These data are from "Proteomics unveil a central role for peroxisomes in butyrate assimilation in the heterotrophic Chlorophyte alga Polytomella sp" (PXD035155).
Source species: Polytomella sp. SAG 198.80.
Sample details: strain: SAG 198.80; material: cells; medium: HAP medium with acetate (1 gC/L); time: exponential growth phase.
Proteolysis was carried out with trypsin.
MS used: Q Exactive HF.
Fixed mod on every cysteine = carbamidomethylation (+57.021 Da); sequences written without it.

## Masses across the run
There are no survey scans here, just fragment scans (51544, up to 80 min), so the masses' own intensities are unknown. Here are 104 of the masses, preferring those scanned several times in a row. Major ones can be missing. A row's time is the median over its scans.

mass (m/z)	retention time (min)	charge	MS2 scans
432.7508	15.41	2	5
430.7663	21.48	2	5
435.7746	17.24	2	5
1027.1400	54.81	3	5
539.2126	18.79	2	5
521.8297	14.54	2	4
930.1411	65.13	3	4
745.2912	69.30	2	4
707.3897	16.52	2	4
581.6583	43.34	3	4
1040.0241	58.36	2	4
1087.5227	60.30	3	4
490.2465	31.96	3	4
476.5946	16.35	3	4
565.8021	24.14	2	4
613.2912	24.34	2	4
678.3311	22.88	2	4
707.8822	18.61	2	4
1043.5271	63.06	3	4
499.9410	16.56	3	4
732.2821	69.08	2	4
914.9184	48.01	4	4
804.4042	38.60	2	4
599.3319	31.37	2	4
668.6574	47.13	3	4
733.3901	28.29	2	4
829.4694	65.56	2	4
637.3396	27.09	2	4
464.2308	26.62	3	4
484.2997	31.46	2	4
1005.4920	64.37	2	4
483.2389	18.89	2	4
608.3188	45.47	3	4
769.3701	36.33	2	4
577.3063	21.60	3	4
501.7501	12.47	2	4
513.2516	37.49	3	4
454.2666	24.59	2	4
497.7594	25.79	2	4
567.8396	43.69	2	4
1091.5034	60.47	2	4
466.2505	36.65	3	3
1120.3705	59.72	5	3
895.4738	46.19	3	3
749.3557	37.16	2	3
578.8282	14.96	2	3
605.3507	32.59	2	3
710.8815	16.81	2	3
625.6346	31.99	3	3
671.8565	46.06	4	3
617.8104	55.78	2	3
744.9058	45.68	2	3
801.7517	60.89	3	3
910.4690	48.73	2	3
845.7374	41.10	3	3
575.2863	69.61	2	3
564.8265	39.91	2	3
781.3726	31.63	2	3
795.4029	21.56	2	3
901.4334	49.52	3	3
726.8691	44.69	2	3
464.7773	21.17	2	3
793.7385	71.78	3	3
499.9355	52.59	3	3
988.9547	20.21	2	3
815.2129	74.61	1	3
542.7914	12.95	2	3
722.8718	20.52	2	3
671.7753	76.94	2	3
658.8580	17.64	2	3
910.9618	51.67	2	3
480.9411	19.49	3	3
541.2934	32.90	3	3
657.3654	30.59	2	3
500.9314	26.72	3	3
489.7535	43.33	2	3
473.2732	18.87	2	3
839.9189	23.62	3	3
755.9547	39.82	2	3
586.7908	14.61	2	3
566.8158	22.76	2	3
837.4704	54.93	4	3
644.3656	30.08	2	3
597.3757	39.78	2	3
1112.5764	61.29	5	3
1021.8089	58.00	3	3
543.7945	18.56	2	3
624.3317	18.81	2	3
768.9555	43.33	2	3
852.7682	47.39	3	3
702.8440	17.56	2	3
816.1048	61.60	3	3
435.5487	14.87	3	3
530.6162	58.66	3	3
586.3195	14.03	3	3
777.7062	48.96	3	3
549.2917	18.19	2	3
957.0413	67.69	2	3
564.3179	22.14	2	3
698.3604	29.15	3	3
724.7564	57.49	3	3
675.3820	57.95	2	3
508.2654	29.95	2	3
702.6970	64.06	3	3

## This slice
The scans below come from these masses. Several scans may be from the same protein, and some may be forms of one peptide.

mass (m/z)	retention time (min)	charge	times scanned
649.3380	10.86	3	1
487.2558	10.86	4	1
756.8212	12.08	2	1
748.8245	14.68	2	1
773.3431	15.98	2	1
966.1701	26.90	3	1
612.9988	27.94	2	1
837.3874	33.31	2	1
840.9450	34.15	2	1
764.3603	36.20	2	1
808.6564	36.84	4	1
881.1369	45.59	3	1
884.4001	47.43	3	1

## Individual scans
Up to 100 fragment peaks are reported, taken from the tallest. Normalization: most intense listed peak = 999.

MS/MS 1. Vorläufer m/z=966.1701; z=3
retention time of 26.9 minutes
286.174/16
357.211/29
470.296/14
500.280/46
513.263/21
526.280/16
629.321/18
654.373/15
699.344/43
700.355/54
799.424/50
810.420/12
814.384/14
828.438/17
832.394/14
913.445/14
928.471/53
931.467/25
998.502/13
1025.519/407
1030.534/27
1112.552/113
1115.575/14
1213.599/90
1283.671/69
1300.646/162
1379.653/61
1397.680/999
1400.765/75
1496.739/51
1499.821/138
Peaks accounted for: 500.280 (y(4)), 629.321 (y(5)), 700.355 (y(6)), 799.424 (y(7)), 928.471 (y(8)), 1025.519 (y(9)), 513.263 (y(9)^2), 1112.552 (y(10)), 1213.599 (y(11)), 1397.680 (y(13)), 699.344 (y(13)^2), 1496.739 (y(14)), 286.174 (b(3)), 357.211 (b(4)), 470.296 (b(5)), 1400.765 (b(14)), 1499.821 (b(15)), 828.438 (b(9)-H2O), 1283.671 (b(13)-H2O), 526.280 (internal PETVV)
Putative peptide: SVVAITSSTKPETVVPSTSPEVAEPVER
Estimated confidence: 99%
Protein: GBF-interacting protein 1 N-terminal domain-containing protein (PPAR00522_LOCUS11381, A0A7S0V1V5, Polytomella parva)

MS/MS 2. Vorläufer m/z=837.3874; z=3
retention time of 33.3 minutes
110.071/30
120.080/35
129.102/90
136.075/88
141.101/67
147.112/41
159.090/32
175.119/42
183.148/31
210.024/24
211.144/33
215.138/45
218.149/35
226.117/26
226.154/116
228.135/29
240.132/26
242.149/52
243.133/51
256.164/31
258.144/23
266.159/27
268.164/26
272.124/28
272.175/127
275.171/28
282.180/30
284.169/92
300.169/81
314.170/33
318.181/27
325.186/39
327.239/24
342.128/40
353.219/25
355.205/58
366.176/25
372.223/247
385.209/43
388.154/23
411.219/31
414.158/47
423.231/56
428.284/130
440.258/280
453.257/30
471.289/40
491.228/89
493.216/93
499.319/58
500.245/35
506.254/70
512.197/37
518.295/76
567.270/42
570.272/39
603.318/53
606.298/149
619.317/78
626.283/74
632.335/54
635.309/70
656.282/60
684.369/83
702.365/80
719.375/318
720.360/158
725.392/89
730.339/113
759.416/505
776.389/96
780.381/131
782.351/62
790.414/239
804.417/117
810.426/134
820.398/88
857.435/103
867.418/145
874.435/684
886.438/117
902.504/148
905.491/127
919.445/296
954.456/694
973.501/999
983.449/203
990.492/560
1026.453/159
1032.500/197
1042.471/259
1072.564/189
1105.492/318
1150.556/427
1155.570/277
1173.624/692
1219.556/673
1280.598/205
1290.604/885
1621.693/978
Peaks accounted for: 147.112 (y(1)), 284.169 (y(2)), 355.205 (y(3)), 619.317 (y(5)), 720.360 (y(6)), 867.418 (y(7)), 954.456 (y(8)), 1280.598 (y(10)), 1621.693 (y(13)), 300.169 (b(2)), 129.102 (y(1)-H2O), 266.159 (y(2)-H2O), 702.365 (y(6)-H2O), 272.175 (a(2)), 110.071 (Imm-H), 120.080 (Imm-F), 136.075 (Imm-Y), 159.090 (Imm-W)
Putative peptide: LWTCTPKPEDYYSFTTYAHK picked at isotope +2
Estimated confidence: 90%
Protein: Oxysterol-binding protein (PPAR00522_LOCUS22186, A0A7S0VRR3, Polytomella parva)

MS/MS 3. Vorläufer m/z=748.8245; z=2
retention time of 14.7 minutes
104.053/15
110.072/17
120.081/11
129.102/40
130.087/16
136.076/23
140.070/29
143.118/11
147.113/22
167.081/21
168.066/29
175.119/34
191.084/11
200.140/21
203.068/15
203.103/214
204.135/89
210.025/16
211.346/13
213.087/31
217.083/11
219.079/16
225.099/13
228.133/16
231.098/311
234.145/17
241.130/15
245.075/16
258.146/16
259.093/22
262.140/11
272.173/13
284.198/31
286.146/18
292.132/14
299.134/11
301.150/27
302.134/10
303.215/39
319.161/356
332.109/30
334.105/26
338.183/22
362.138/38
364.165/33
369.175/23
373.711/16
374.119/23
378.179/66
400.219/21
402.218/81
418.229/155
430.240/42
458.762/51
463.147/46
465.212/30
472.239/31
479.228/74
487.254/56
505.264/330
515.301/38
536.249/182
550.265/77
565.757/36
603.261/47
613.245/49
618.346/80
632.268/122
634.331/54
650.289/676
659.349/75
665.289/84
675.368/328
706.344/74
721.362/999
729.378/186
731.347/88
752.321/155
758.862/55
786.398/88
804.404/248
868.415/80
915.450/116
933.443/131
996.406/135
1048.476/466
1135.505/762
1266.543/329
Peaks accounted for: 147.113 (y(1)), 204.135 (y(2)), 319.161 (y(3)), 418.229 (y(4)), 505.264 (y(5)), 618.346 (y(6)), 675.368 (y(7)), 338.183 (y(7)^2), 804.404 (y(8)), 933.443 (y(9)), 1048.476 (y(10)), 1135.505 (y(11)), 1266.543 (y(12)), 231.098 (b(2)), 362.138 (b(3)), 129.102 (y(1)-H2O), 130.087 (y(1)-NH3), 301.150 (y(3)-H2O), 302.134 (y(3)-NH3), 400.219 (y(4)-H2O), 487.254 (y(5)-H2O), 786.398 (y(8)-H2O), 915.450 (y(9)-H2O), 213.087 (b(2)-H2O), 203.103 (a(2)), 191.084 (internal MS-CO), 203.068 (internal SD), 217.083 (internal DE-CO), 219.079 (internal MS), 245.075 (internal DE), 258.146 (internal GLS), 259.093 (internal EE), 332.109 (internal SDE), 334.105 (internal MSD), 374.119 (internal DEE), 463.147 (internal EMSD), 104.053 (Imm-M)
Putative peptide: TEMSDEEGLSVN(deam)GK
Estimated confidence: 99%
Protein: Oxysterol-binding protein (PPAR00522_LOCUS22186, A0A7S0VRR3, Polytomella parva)

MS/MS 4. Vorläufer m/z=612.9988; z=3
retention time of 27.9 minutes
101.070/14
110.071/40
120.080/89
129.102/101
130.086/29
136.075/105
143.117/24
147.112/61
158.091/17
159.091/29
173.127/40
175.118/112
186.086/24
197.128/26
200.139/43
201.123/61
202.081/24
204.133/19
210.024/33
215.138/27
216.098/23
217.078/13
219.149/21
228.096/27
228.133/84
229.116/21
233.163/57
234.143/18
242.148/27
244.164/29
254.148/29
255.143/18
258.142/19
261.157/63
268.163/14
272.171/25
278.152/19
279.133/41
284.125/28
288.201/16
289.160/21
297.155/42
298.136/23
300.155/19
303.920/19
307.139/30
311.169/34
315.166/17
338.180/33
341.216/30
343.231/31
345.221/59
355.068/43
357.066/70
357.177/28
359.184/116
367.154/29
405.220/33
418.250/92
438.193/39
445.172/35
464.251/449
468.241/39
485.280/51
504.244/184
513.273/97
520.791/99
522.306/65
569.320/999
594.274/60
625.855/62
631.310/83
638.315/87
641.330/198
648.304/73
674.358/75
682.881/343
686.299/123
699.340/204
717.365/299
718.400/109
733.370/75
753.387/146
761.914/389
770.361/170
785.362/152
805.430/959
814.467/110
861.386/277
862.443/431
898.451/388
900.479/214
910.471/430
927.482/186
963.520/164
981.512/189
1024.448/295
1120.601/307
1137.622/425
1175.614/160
Peaks accounted for: 175.118 (y(1)), 418.250 (y(3)), 717.365 (y(6)), 359.184 (y(6)^2), 927.482 (y(8)), 464.251 (y(8)^2), 520.791 (y(9)^2), 1137.622 (y(10)), 569.320 (y(10)^2), 625.855 (y(11)^2), 682.881 (y(12)^2), 718.400 (y(13)^2), 761.914 (y(14)^2), 805.430 (y(15)^2), 862.443 (y(16)^2), 228.133 (b(2)), 315.166 (b(3)), 158.091 (y(1)-NH3), 699.340 (y(6)-H2O), 910.471 (y(8)-NH3), 1120.601 (y(10)-NH3), 674.358 (y(12)-NH3^2), 297.155 (b(3)-H2O), 298.136 (b(3)-NH3), 200.139 (a(2)), 186.086 (internal AN), 202.081 (internal NS)
Putative peptide: LNSSANIPLPLPSDSRR
Estimated confidence: 99%
Protein: Oxysterol-binding protein (PPAR00522_LOCUS22186, A0A7S0VRR3, Polytomella parva)

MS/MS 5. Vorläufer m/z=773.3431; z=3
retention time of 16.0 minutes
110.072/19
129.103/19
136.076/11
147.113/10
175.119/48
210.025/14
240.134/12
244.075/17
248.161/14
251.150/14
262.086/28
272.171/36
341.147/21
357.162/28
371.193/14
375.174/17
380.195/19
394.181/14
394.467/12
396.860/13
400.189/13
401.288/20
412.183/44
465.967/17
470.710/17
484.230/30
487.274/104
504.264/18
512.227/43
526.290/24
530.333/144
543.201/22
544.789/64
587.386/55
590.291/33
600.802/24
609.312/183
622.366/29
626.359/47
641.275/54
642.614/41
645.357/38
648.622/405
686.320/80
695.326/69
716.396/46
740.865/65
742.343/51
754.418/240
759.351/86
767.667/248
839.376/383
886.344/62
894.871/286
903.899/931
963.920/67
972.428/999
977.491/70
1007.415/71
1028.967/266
Peaks accounted for: 175.119 (y(1)), 401.288 (y(3)), 530.333 (y(4)), 645.357 (y(5)), 716.396 (y(6)), 487.274 (y(8)^2), 544.789 (y(9)^2), 609.312 (y(10)^2), 695.326 (y(12)^2), 759.351 (y(13)^2), 839.376 (y(14)^2), 903.899 (y(15)^2), 972.428 (y(16)^2), 648.622 (y(16)^3), 1028.967 (y(17)^2), 262.086 (b(2)), 375.174 (b(3)), 512.227 (b(4)), 641.275 (b(5)), 600.802 (y(10)-NH3^2), 686.320 (y(12)-H2O^2), 963.920 (y(16)-NH3^2), 244.075 (b(2)-H2O), 357.162 (b(3)-H2O), 886.344 (b(15)-NH3^2), 1007.415 (b(17)-NH3^2), 767.667 (parent-NH3^3), 251.150 (internal LH), 380.195 (internal LHE), 110.072 (Imm-H)
Putative peptide: CTLHECQGDEDRTADELLR
Estimated confidence: 99%
Protein: GBF-interacting protein 1 N-terminal domain-containing protein (PPAR00522_LOCUS11381, A0A7S0V1V5, Polytomella parva)

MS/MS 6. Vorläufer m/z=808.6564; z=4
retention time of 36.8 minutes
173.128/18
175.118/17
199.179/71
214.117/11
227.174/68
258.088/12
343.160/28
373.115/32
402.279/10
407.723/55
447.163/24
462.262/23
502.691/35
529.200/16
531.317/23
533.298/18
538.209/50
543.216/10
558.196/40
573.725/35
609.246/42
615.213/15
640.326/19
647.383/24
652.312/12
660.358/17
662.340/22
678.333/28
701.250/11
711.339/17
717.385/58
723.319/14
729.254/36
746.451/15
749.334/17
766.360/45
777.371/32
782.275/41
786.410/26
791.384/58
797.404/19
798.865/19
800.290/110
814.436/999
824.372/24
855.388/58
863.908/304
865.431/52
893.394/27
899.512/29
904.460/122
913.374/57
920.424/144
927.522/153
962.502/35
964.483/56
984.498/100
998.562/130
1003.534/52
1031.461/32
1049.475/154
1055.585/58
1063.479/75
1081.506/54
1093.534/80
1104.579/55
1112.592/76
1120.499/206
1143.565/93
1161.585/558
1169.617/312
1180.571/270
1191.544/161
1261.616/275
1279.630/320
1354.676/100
Peaks accounted for: 175.118 (y(1)), 402.279 (y(3)), 531.317 (y(4)), 660.358 (y(5)), 717.385 (y(6)), 814.436 (y(7)), 407.723 (y(7)^2), 927.522 (y(8)), 998.562 (y(9)), 1112.592 (y(10)), 1169.617 (y(11)), 1354.676 (y(13)), 863.908 (y(16)^2), 227.174 (b(2)), 797.404 (y(7)-NH3), 640.326 (y(12)-H2O^2), 855.388 (y(16)-NH3^2), 199.179 (a(2)), 373.115 (internal PCD), 558.196 (internal PCDGQ), 615.213 (internal PCDGQG)
Putative peptide: ILVSGLWNAHVDTVPCDGQGNALPGEEVKR
Estimated confidence: 90%
Protein: Oxysterol-binding protein (PPAR00522_LOCUS22186, A0A7S0VRR3, Polytomella parva)

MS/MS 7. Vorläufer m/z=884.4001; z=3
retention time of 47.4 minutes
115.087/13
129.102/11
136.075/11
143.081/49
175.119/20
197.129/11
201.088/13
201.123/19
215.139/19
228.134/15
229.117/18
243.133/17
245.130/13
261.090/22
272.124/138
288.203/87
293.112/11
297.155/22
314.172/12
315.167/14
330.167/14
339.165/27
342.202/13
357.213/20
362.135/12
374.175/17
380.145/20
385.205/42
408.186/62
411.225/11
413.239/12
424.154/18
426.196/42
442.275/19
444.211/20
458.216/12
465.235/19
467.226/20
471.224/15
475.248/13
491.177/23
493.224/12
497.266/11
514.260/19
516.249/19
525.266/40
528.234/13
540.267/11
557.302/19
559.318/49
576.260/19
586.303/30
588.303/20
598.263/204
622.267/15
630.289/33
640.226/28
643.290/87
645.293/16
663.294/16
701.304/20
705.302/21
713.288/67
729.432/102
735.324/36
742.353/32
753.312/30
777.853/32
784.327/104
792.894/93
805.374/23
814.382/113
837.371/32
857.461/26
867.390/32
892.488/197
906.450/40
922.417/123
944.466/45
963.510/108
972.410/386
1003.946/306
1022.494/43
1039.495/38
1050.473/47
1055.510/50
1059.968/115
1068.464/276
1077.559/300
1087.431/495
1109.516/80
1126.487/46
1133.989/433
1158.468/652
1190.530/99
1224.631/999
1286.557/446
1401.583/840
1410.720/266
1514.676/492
Peaks accounted for: 175.119 (y(1)), 467.226 (y(3)), 598.263 (y(4)), 713.288 (y(5)), 784.327 (y(6)), 972.410 (y(8)), 1087.431 (y(9)), 1158.468 (y(10)), 1286.557 (y(11)), 1401.583 (y(12)), 701.304 (y(12)^2), 1514.676 (y(13)), 814.382 (y(14)^2), 922.417 (y(16)^2), 1003.946 (y(17)^2), 1068.464 (y(18)^2), 1133.989 (y(19)^2), 1190.530 (y(20)^2), 143.081 (b(2)), 272.124 (b(3)), 385.205 (b(4)), 516.249 (b(5)), 645.293 (b(6)), 805.374 (y(14)-H2O^2), 1059.968 (y(18)-NH3^2), 115.087 (a(2)), 357.213 (a(4)), 201.088 (internal AE), 201.123 (internal DL-CO), 215.139 (internal EI-CO), 229.117 (internal DL), 243.133 (internal EI), 245.130 (internal IM), 261.090 (internal ME), 293.112 (internal EY), 314.172 (internal AEI), 315.167 (internal DKA), 330.167 (internal TDL), 342.202 (internal DLL), 362.135 (internal YTD-H2O), 374.175 (internal EIM), 380.145 (internal YTD), 424.154 (internal MEY), 493.224 (internal YTDL), 136.075 (Imm-Y)
Putative peptide: AAEIMEYTDLLDKADSTADMYER
Estimated confidence: 99%
Protein: Oxysterol-binding protein (PPAR00522_LOCUS22186, A0A7S0VRR3, Polytomella parva)

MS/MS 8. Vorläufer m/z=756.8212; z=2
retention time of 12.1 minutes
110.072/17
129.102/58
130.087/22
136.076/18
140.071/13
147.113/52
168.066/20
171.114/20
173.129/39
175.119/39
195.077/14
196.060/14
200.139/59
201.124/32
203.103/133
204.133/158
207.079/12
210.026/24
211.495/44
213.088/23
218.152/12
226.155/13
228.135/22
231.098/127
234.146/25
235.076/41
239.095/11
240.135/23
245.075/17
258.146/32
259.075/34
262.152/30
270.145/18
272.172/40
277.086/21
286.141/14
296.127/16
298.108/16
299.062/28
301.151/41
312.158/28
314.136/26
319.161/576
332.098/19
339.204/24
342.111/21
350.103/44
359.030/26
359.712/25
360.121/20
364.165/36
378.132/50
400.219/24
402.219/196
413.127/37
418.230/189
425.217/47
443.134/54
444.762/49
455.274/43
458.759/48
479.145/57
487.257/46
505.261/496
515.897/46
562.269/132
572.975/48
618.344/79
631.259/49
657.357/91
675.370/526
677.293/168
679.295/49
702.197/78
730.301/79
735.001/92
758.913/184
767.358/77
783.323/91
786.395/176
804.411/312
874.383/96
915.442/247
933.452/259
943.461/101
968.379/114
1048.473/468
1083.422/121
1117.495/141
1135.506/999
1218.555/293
Relative to scan 3, the neutral mass is about 15.99 Da heavier. Shared peaks include scan 3's y(4), y(5), y(6), y(7), y(8), y(9), y(10) and y(11). Moved by the same mass: scan 3's b(3) to 378.132.
Peaks accounted for: 147.113 (y(1)), 204.133 (y(2)), 319.161 (y(3)), 418.230 (y(4)), 505.261 (y(5)), 618.344 (y(6)), 675.370 (y(7)), 804.411 (y(8)), 933.452 (y(9)), 1048.473 (y(10)), 1135.506 (y(11)), 231.098 (b(2)), 378.132 (b(3)), 129.102 (y(1)-H2O), 130.087 (y(1)-NH3), 301.151 (y(3)-H2O), 400.219 (y(4)-H2O), 487.257 (y(5)-H2O), 657.357 (y(7)-H2O), 786.395 (y(8)-H2O), 915.442 (y(9)-H2O), 1117.495 (y(11)-H2O), 1218.555 (y(12)-CH4SO), 213.088 (b(2)-H2O), 314.136 (b(3)-CH4SO), 360.121 (b(3)-H2O), 203.103 (a(2)), 171.114 (internal GL), 173.129 (internal LS-CO), 201.124 (internal LS), 207.079 (internal M(ox)S-CO), 235.076 (internal M(ox)S), 240.135 (internal GLS-H2O), 245.075 (internal DE), 258.146 (internal GLS), 259.075 (internal EM(ox)-H2O), 277.086 (internal EM(ox)), 350.103 (internal M(ox)SD), 479.145 (internal EM(ox)SD)
Putative peptide: TEM(ox)SDEEGLSVN(deam)GK
Estimated confidence: 99%
Protein: Oxysterol-binding protein (PPAR00522_LOCUS22186, A0A7S0VRR3, Polytomella parva)

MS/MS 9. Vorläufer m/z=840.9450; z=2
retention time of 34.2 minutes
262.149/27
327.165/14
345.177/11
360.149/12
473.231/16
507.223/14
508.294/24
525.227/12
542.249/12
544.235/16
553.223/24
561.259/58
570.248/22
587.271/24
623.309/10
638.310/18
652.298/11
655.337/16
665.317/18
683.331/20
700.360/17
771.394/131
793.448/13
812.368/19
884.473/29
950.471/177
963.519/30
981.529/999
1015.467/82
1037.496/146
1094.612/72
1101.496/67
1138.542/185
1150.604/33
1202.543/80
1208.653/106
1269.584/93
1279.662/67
Against scan 4, this peptide measures about 156.10 Da lighter. Moved by the same mass: scan 4's y(3) to 262.149 (y(2) here), y(6) to 561.259 (y(5) here), y(8) to 771.394 (y(7) here), y(10) to 981.529 (y(9) here).
Peaks accounted for: 262.149 (y(2)), 561.259 (y(5)), 771.394 (y(7)), 884.473 (y(8)), 981.529 (y(9)), 1094.612 (y(10)), 1208.653 (y(11)), 473.231 (b(5)), 587.271 (b(6)), 700.360 (b(7)), 360.149 (y(3)-NH3), 544.235 (y(5)-NH3), 963.519 (y(9)-H2O), 570.248 (b(6)-NH3), 683.331 (b(7)-NH3)
Putative peptide: LNSSANIPLPLPSDSR
Estimated confidence: 90%
Protein: Oxysterol-binding protein (PPAR00522_LOCUS22186, A0A7S0VRR3, Polytomella parva)

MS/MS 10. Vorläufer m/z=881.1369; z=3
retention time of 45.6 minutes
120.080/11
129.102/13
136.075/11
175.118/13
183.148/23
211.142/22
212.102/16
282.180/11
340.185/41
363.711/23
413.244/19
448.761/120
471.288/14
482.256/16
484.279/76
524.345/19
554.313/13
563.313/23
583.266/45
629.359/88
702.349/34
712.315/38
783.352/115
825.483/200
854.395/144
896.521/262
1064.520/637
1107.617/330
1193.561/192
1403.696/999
Peaks accounted for: 583.266 (y(5)), 712.315 (y(6)), 783.352 (y(7)), 854.395 (y(8)), 1064.520 (y(10)), 1193.561 (y(11)), 1403.696 (y(13)), 702.349 (y(13)^2), 471.288 (b(5)), 629.359 (b(7)), 363.711 (b(8)^2), 825.483 (b(9)), 413.244 (b(9)^2), 896.521 (b(10)), 448.761 (b(10)^2), 484.279 (b(11)^2), 563.313 (b(13)^2), 129.102 (y(1)-H2O), 1107.617 (b(13)-H2O), 554.313 (b(13)-H2O^2), 183.148 (internal LP-CO), 211.142 (internal LP), 282.180 (internal PLA), 340.185 (internal PIE), 482.256 (internal PLAAE), 120.080 (Imm-F)
Putative peptide: KGTALSAPVAAASLPIEPLAAEDFSSK
Estimated confidence: 99%
Protein: GBF-interacting protein 1 N-terminal domain-containing protein (PPAR00522_LOCUS11381, A0A7S0V1V5, Polytomella parva)

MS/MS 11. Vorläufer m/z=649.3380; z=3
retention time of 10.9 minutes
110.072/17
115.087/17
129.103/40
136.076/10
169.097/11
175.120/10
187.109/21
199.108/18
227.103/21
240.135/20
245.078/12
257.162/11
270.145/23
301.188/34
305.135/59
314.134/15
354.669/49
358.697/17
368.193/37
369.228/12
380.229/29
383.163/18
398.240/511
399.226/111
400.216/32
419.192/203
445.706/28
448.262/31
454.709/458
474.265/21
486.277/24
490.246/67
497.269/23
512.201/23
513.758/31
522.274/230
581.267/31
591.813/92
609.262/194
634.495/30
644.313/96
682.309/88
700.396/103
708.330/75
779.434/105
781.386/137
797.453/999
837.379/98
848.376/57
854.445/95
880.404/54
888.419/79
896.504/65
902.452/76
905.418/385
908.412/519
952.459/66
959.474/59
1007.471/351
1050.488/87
Peaks accounted for: 301.188 (y(3)), 398.240 (y(4)), 700.396 (y(7)), 797.453 (y(8)), 399.226 (y(8)^2), 896.504 (y(9)), 902.452 (y(18)^2), 240.135 (b(3)), 1050.488 (b(11)), 129.103 (y(1)-H2O), 187.109 (y(2)-NH3), 380.229 (y(4)-H2O), 779.434 (y(8)-H2O), 115.087 (a(2)), 314.134 (internal PES), 400.216 (internal PSSK), 497.269 (internal PSSKP), 609.262 (internal PESSAH), 110.072 (Imm-H)
Putative peptide: AAPESSAHVEAVPSSKPPGK
Estimated confidence: 90%
Protein: GBF-interacting protein 1 N-terminal domain-containing protein (PPAR00522_LOCUS11381, A0A7S0V1V5, Polytomella parva)

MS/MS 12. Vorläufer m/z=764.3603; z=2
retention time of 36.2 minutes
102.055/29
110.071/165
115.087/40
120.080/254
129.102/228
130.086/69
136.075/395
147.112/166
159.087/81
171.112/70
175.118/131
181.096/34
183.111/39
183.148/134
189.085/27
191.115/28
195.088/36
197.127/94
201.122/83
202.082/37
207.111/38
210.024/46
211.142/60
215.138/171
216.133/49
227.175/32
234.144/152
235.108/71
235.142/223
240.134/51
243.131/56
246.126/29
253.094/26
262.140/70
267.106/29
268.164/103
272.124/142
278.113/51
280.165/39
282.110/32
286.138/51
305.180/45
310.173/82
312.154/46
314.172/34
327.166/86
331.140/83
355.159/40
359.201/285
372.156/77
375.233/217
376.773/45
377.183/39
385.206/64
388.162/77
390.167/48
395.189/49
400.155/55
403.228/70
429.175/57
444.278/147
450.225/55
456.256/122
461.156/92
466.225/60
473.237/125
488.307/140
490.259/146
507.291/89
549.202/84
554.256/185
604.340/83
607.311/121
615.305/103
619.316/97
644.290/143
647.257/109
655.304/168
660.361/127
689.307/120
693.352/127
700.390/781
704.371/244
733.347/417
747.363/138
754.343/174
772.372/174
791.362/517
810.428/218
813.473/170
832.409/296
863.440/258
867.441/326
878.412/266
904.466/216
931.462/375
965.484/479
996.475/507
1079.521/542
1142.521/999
Peaks accounted for: 147.112 (y(1)), 262.140 (y(2)), 488.307 (y(4)), 704.371 (y(6)), 867.441 (y(7)), 996.475 (y(8)), 272.124 (b(3)), 385.206 (b(4)), 129.102 (y(1)-H2O), 130.086 (y(1)-NH3), 1079.521 (y(9)-CH4SO), 115.087 (a(2)), 102.055 (Imm-E), 136.075 (Imm-Y)
Putative peptide: AAEIM(ox)EYTDLLDK
Estimated confidence: 90%
Protein: Oxysterol-binding protein (PPAR00522_LOCUS22186, A0A7S0VRR3, Polytomella parva)
Likely co-fragmented peptide: VYNAGRPVQSAALSPIFDHVVVAGGQDASK, 4+, precursor 764.15. Ions: 234.144 (y(2)), 305.180 (y(3)), 377.183 (b(3)), 733.347 (y(8)), 832.409 (y(9))

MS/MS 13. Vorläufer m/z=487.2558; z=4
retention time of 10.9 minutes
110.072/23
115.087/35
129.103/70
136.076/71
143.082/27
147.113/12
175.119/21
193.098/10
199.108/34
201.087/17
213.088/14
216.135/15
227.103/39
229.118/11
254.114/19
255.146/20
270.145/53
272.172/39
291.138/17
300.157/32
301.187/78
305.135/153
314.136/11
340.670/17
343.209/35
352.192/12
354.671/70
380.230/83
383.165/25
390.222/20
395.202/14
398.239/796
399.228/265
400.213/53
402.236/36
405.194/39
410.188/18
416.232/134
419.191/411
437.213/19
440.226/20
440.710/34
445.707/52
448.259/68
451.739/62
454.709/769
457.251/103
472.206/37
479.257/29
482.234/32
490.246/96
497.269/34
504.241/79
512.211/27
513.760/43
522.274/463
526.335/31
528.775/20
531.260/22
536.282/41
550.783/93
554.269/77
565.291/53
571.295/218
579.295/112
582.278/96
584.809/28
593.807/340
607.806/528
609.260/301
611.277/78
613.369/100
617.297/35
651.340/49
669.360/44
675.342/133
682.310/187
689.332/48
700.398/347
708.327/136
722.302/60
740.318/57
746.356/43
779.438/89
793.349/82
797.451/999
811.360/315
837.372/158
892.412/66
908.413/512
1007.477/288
Same neutral mass as scan 11, in a different charge state and at about the same time. Shared peaks include scan 11's y(3), y(4), y(7), y(8) and y(8)^2.
Peaks accounted for: 147.113 (y(1)), 301.187 (y(3)), 398.239 (y(4)), 526.335 (y(5)), 613.369 (y(6)), 700.398 (y(7)), 797.451 (y(8)), 399.228 (y(8)^2), 451.739 (y(18)^4), 143.082 (b(2)), 129.103 (y(1)-H2O), 380.230 (y(4)-H2O), 779.438 (y(8)-H2O), 390.222 (y(8)-H2O^2), 115.087 (a(2)), 300.157 (internal VEA), 314.136 (internal PES), 383.165 (internal SSAH), 395.202 (internal SAHV), 437.213 (internal AHVE), 472.206 (internal PESSA), 497.269 (internal PSSKP), 609.260 (internal PESSAH), 110.072 (Imm-H)
Putative peptide: AAPESSAHVEAVPSSKPPGK
Estimated confidence: 90%
Protein: GBF-interacting protein 1 N-terminal domain-containing protein (PPAR00522_LOCUS11381, A0A7S0V1V5, Polytomella parva)

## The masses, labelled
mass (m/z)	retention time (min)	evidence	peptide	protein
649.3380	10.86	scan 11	AAPESSAHVEAVPSSKPPGK	GBF-interacting protein 1 N-terminal domain-containing protein (A0A7S0V1V5)
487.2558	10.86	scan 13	AAPESSAHVEAVPSSKPPGK	GBF-interacting protein 1 N-terminal domain-containing protein (A0A7S0V1V5)
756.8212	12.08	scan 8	TEM(ox)SDEEGLSVN(deam)GK	Oxysterol-binding protein (A0A7S0VRR3)
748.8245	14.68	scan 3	TEMSDEEGLSVN(deam)GK	Oxysterol-binding protein (A0A7S0VRR3)
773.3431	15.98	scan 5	CTLHECQGDEDRTADELLR	GBF-interacting protein 1 N-terminal domain-containing protein (A0A7S0V1V5)
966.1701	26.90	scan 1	SVVAITSSTKPETVVPSTSPEVAEPVER	GBF-interacting protein 1 N-terminal domain-containing protein (A0A7S0V1V5)
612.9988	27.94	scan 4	LNSSANIPLPLPSDSRR	Oxysterol-binding protein (A0A7S0VRR3)
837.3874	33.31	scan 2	LWTCTPKPEDYYSFTTYAHK picked at isotope +2	Oxysterol-binding protein (A0A7S0VRR3)
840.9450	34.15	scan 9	LNSSANIPLPLPSDSR	Oxysterol-binding protein (A0A7S0VRR3)
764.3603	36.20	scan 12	AAEIM(ox)EYTDLLDK	Oxysterol-binding protein (A0A7S0VRR3)
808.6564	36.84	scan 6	ILVSGLWNAHVDTVPCDGQGNALPGEEVKR	Oxysterol-binding protein (A0A7S0VRR3)
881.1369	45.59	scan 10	KGTALSAPVAAASLPIEPLAAEDFSSK	GBF-interacting protein 1 N-terminal domain-containing protein (A0A7S0V1V5)
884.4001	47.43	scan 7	AAEIMEYTDLLDKADSTADMYER	Oxysterol-binding protein (A0A7S0VRR3)

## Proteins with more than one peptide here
- Scans 1, 5, 10, 11 and 13: 4 peptides of GBF-interacting protein 1 N-terminal domain-containing protein (PPAR00522_LOCUS11381, A0A7S0V1V5, Polytomella parva). These scans cover residues 27-45, 127-174 and 317-343 of its 632 residues.
- Scans 2, 3, 4, 6, 7, 8, 9 and 12: 7 peptides of Oxysterol-binding protein (PPAR00522_LOCUS22186, A0A7S0VRR3, Polytomella parva). These scans cover residues 99-121, 284-350 and 428-441 of its 459 residues.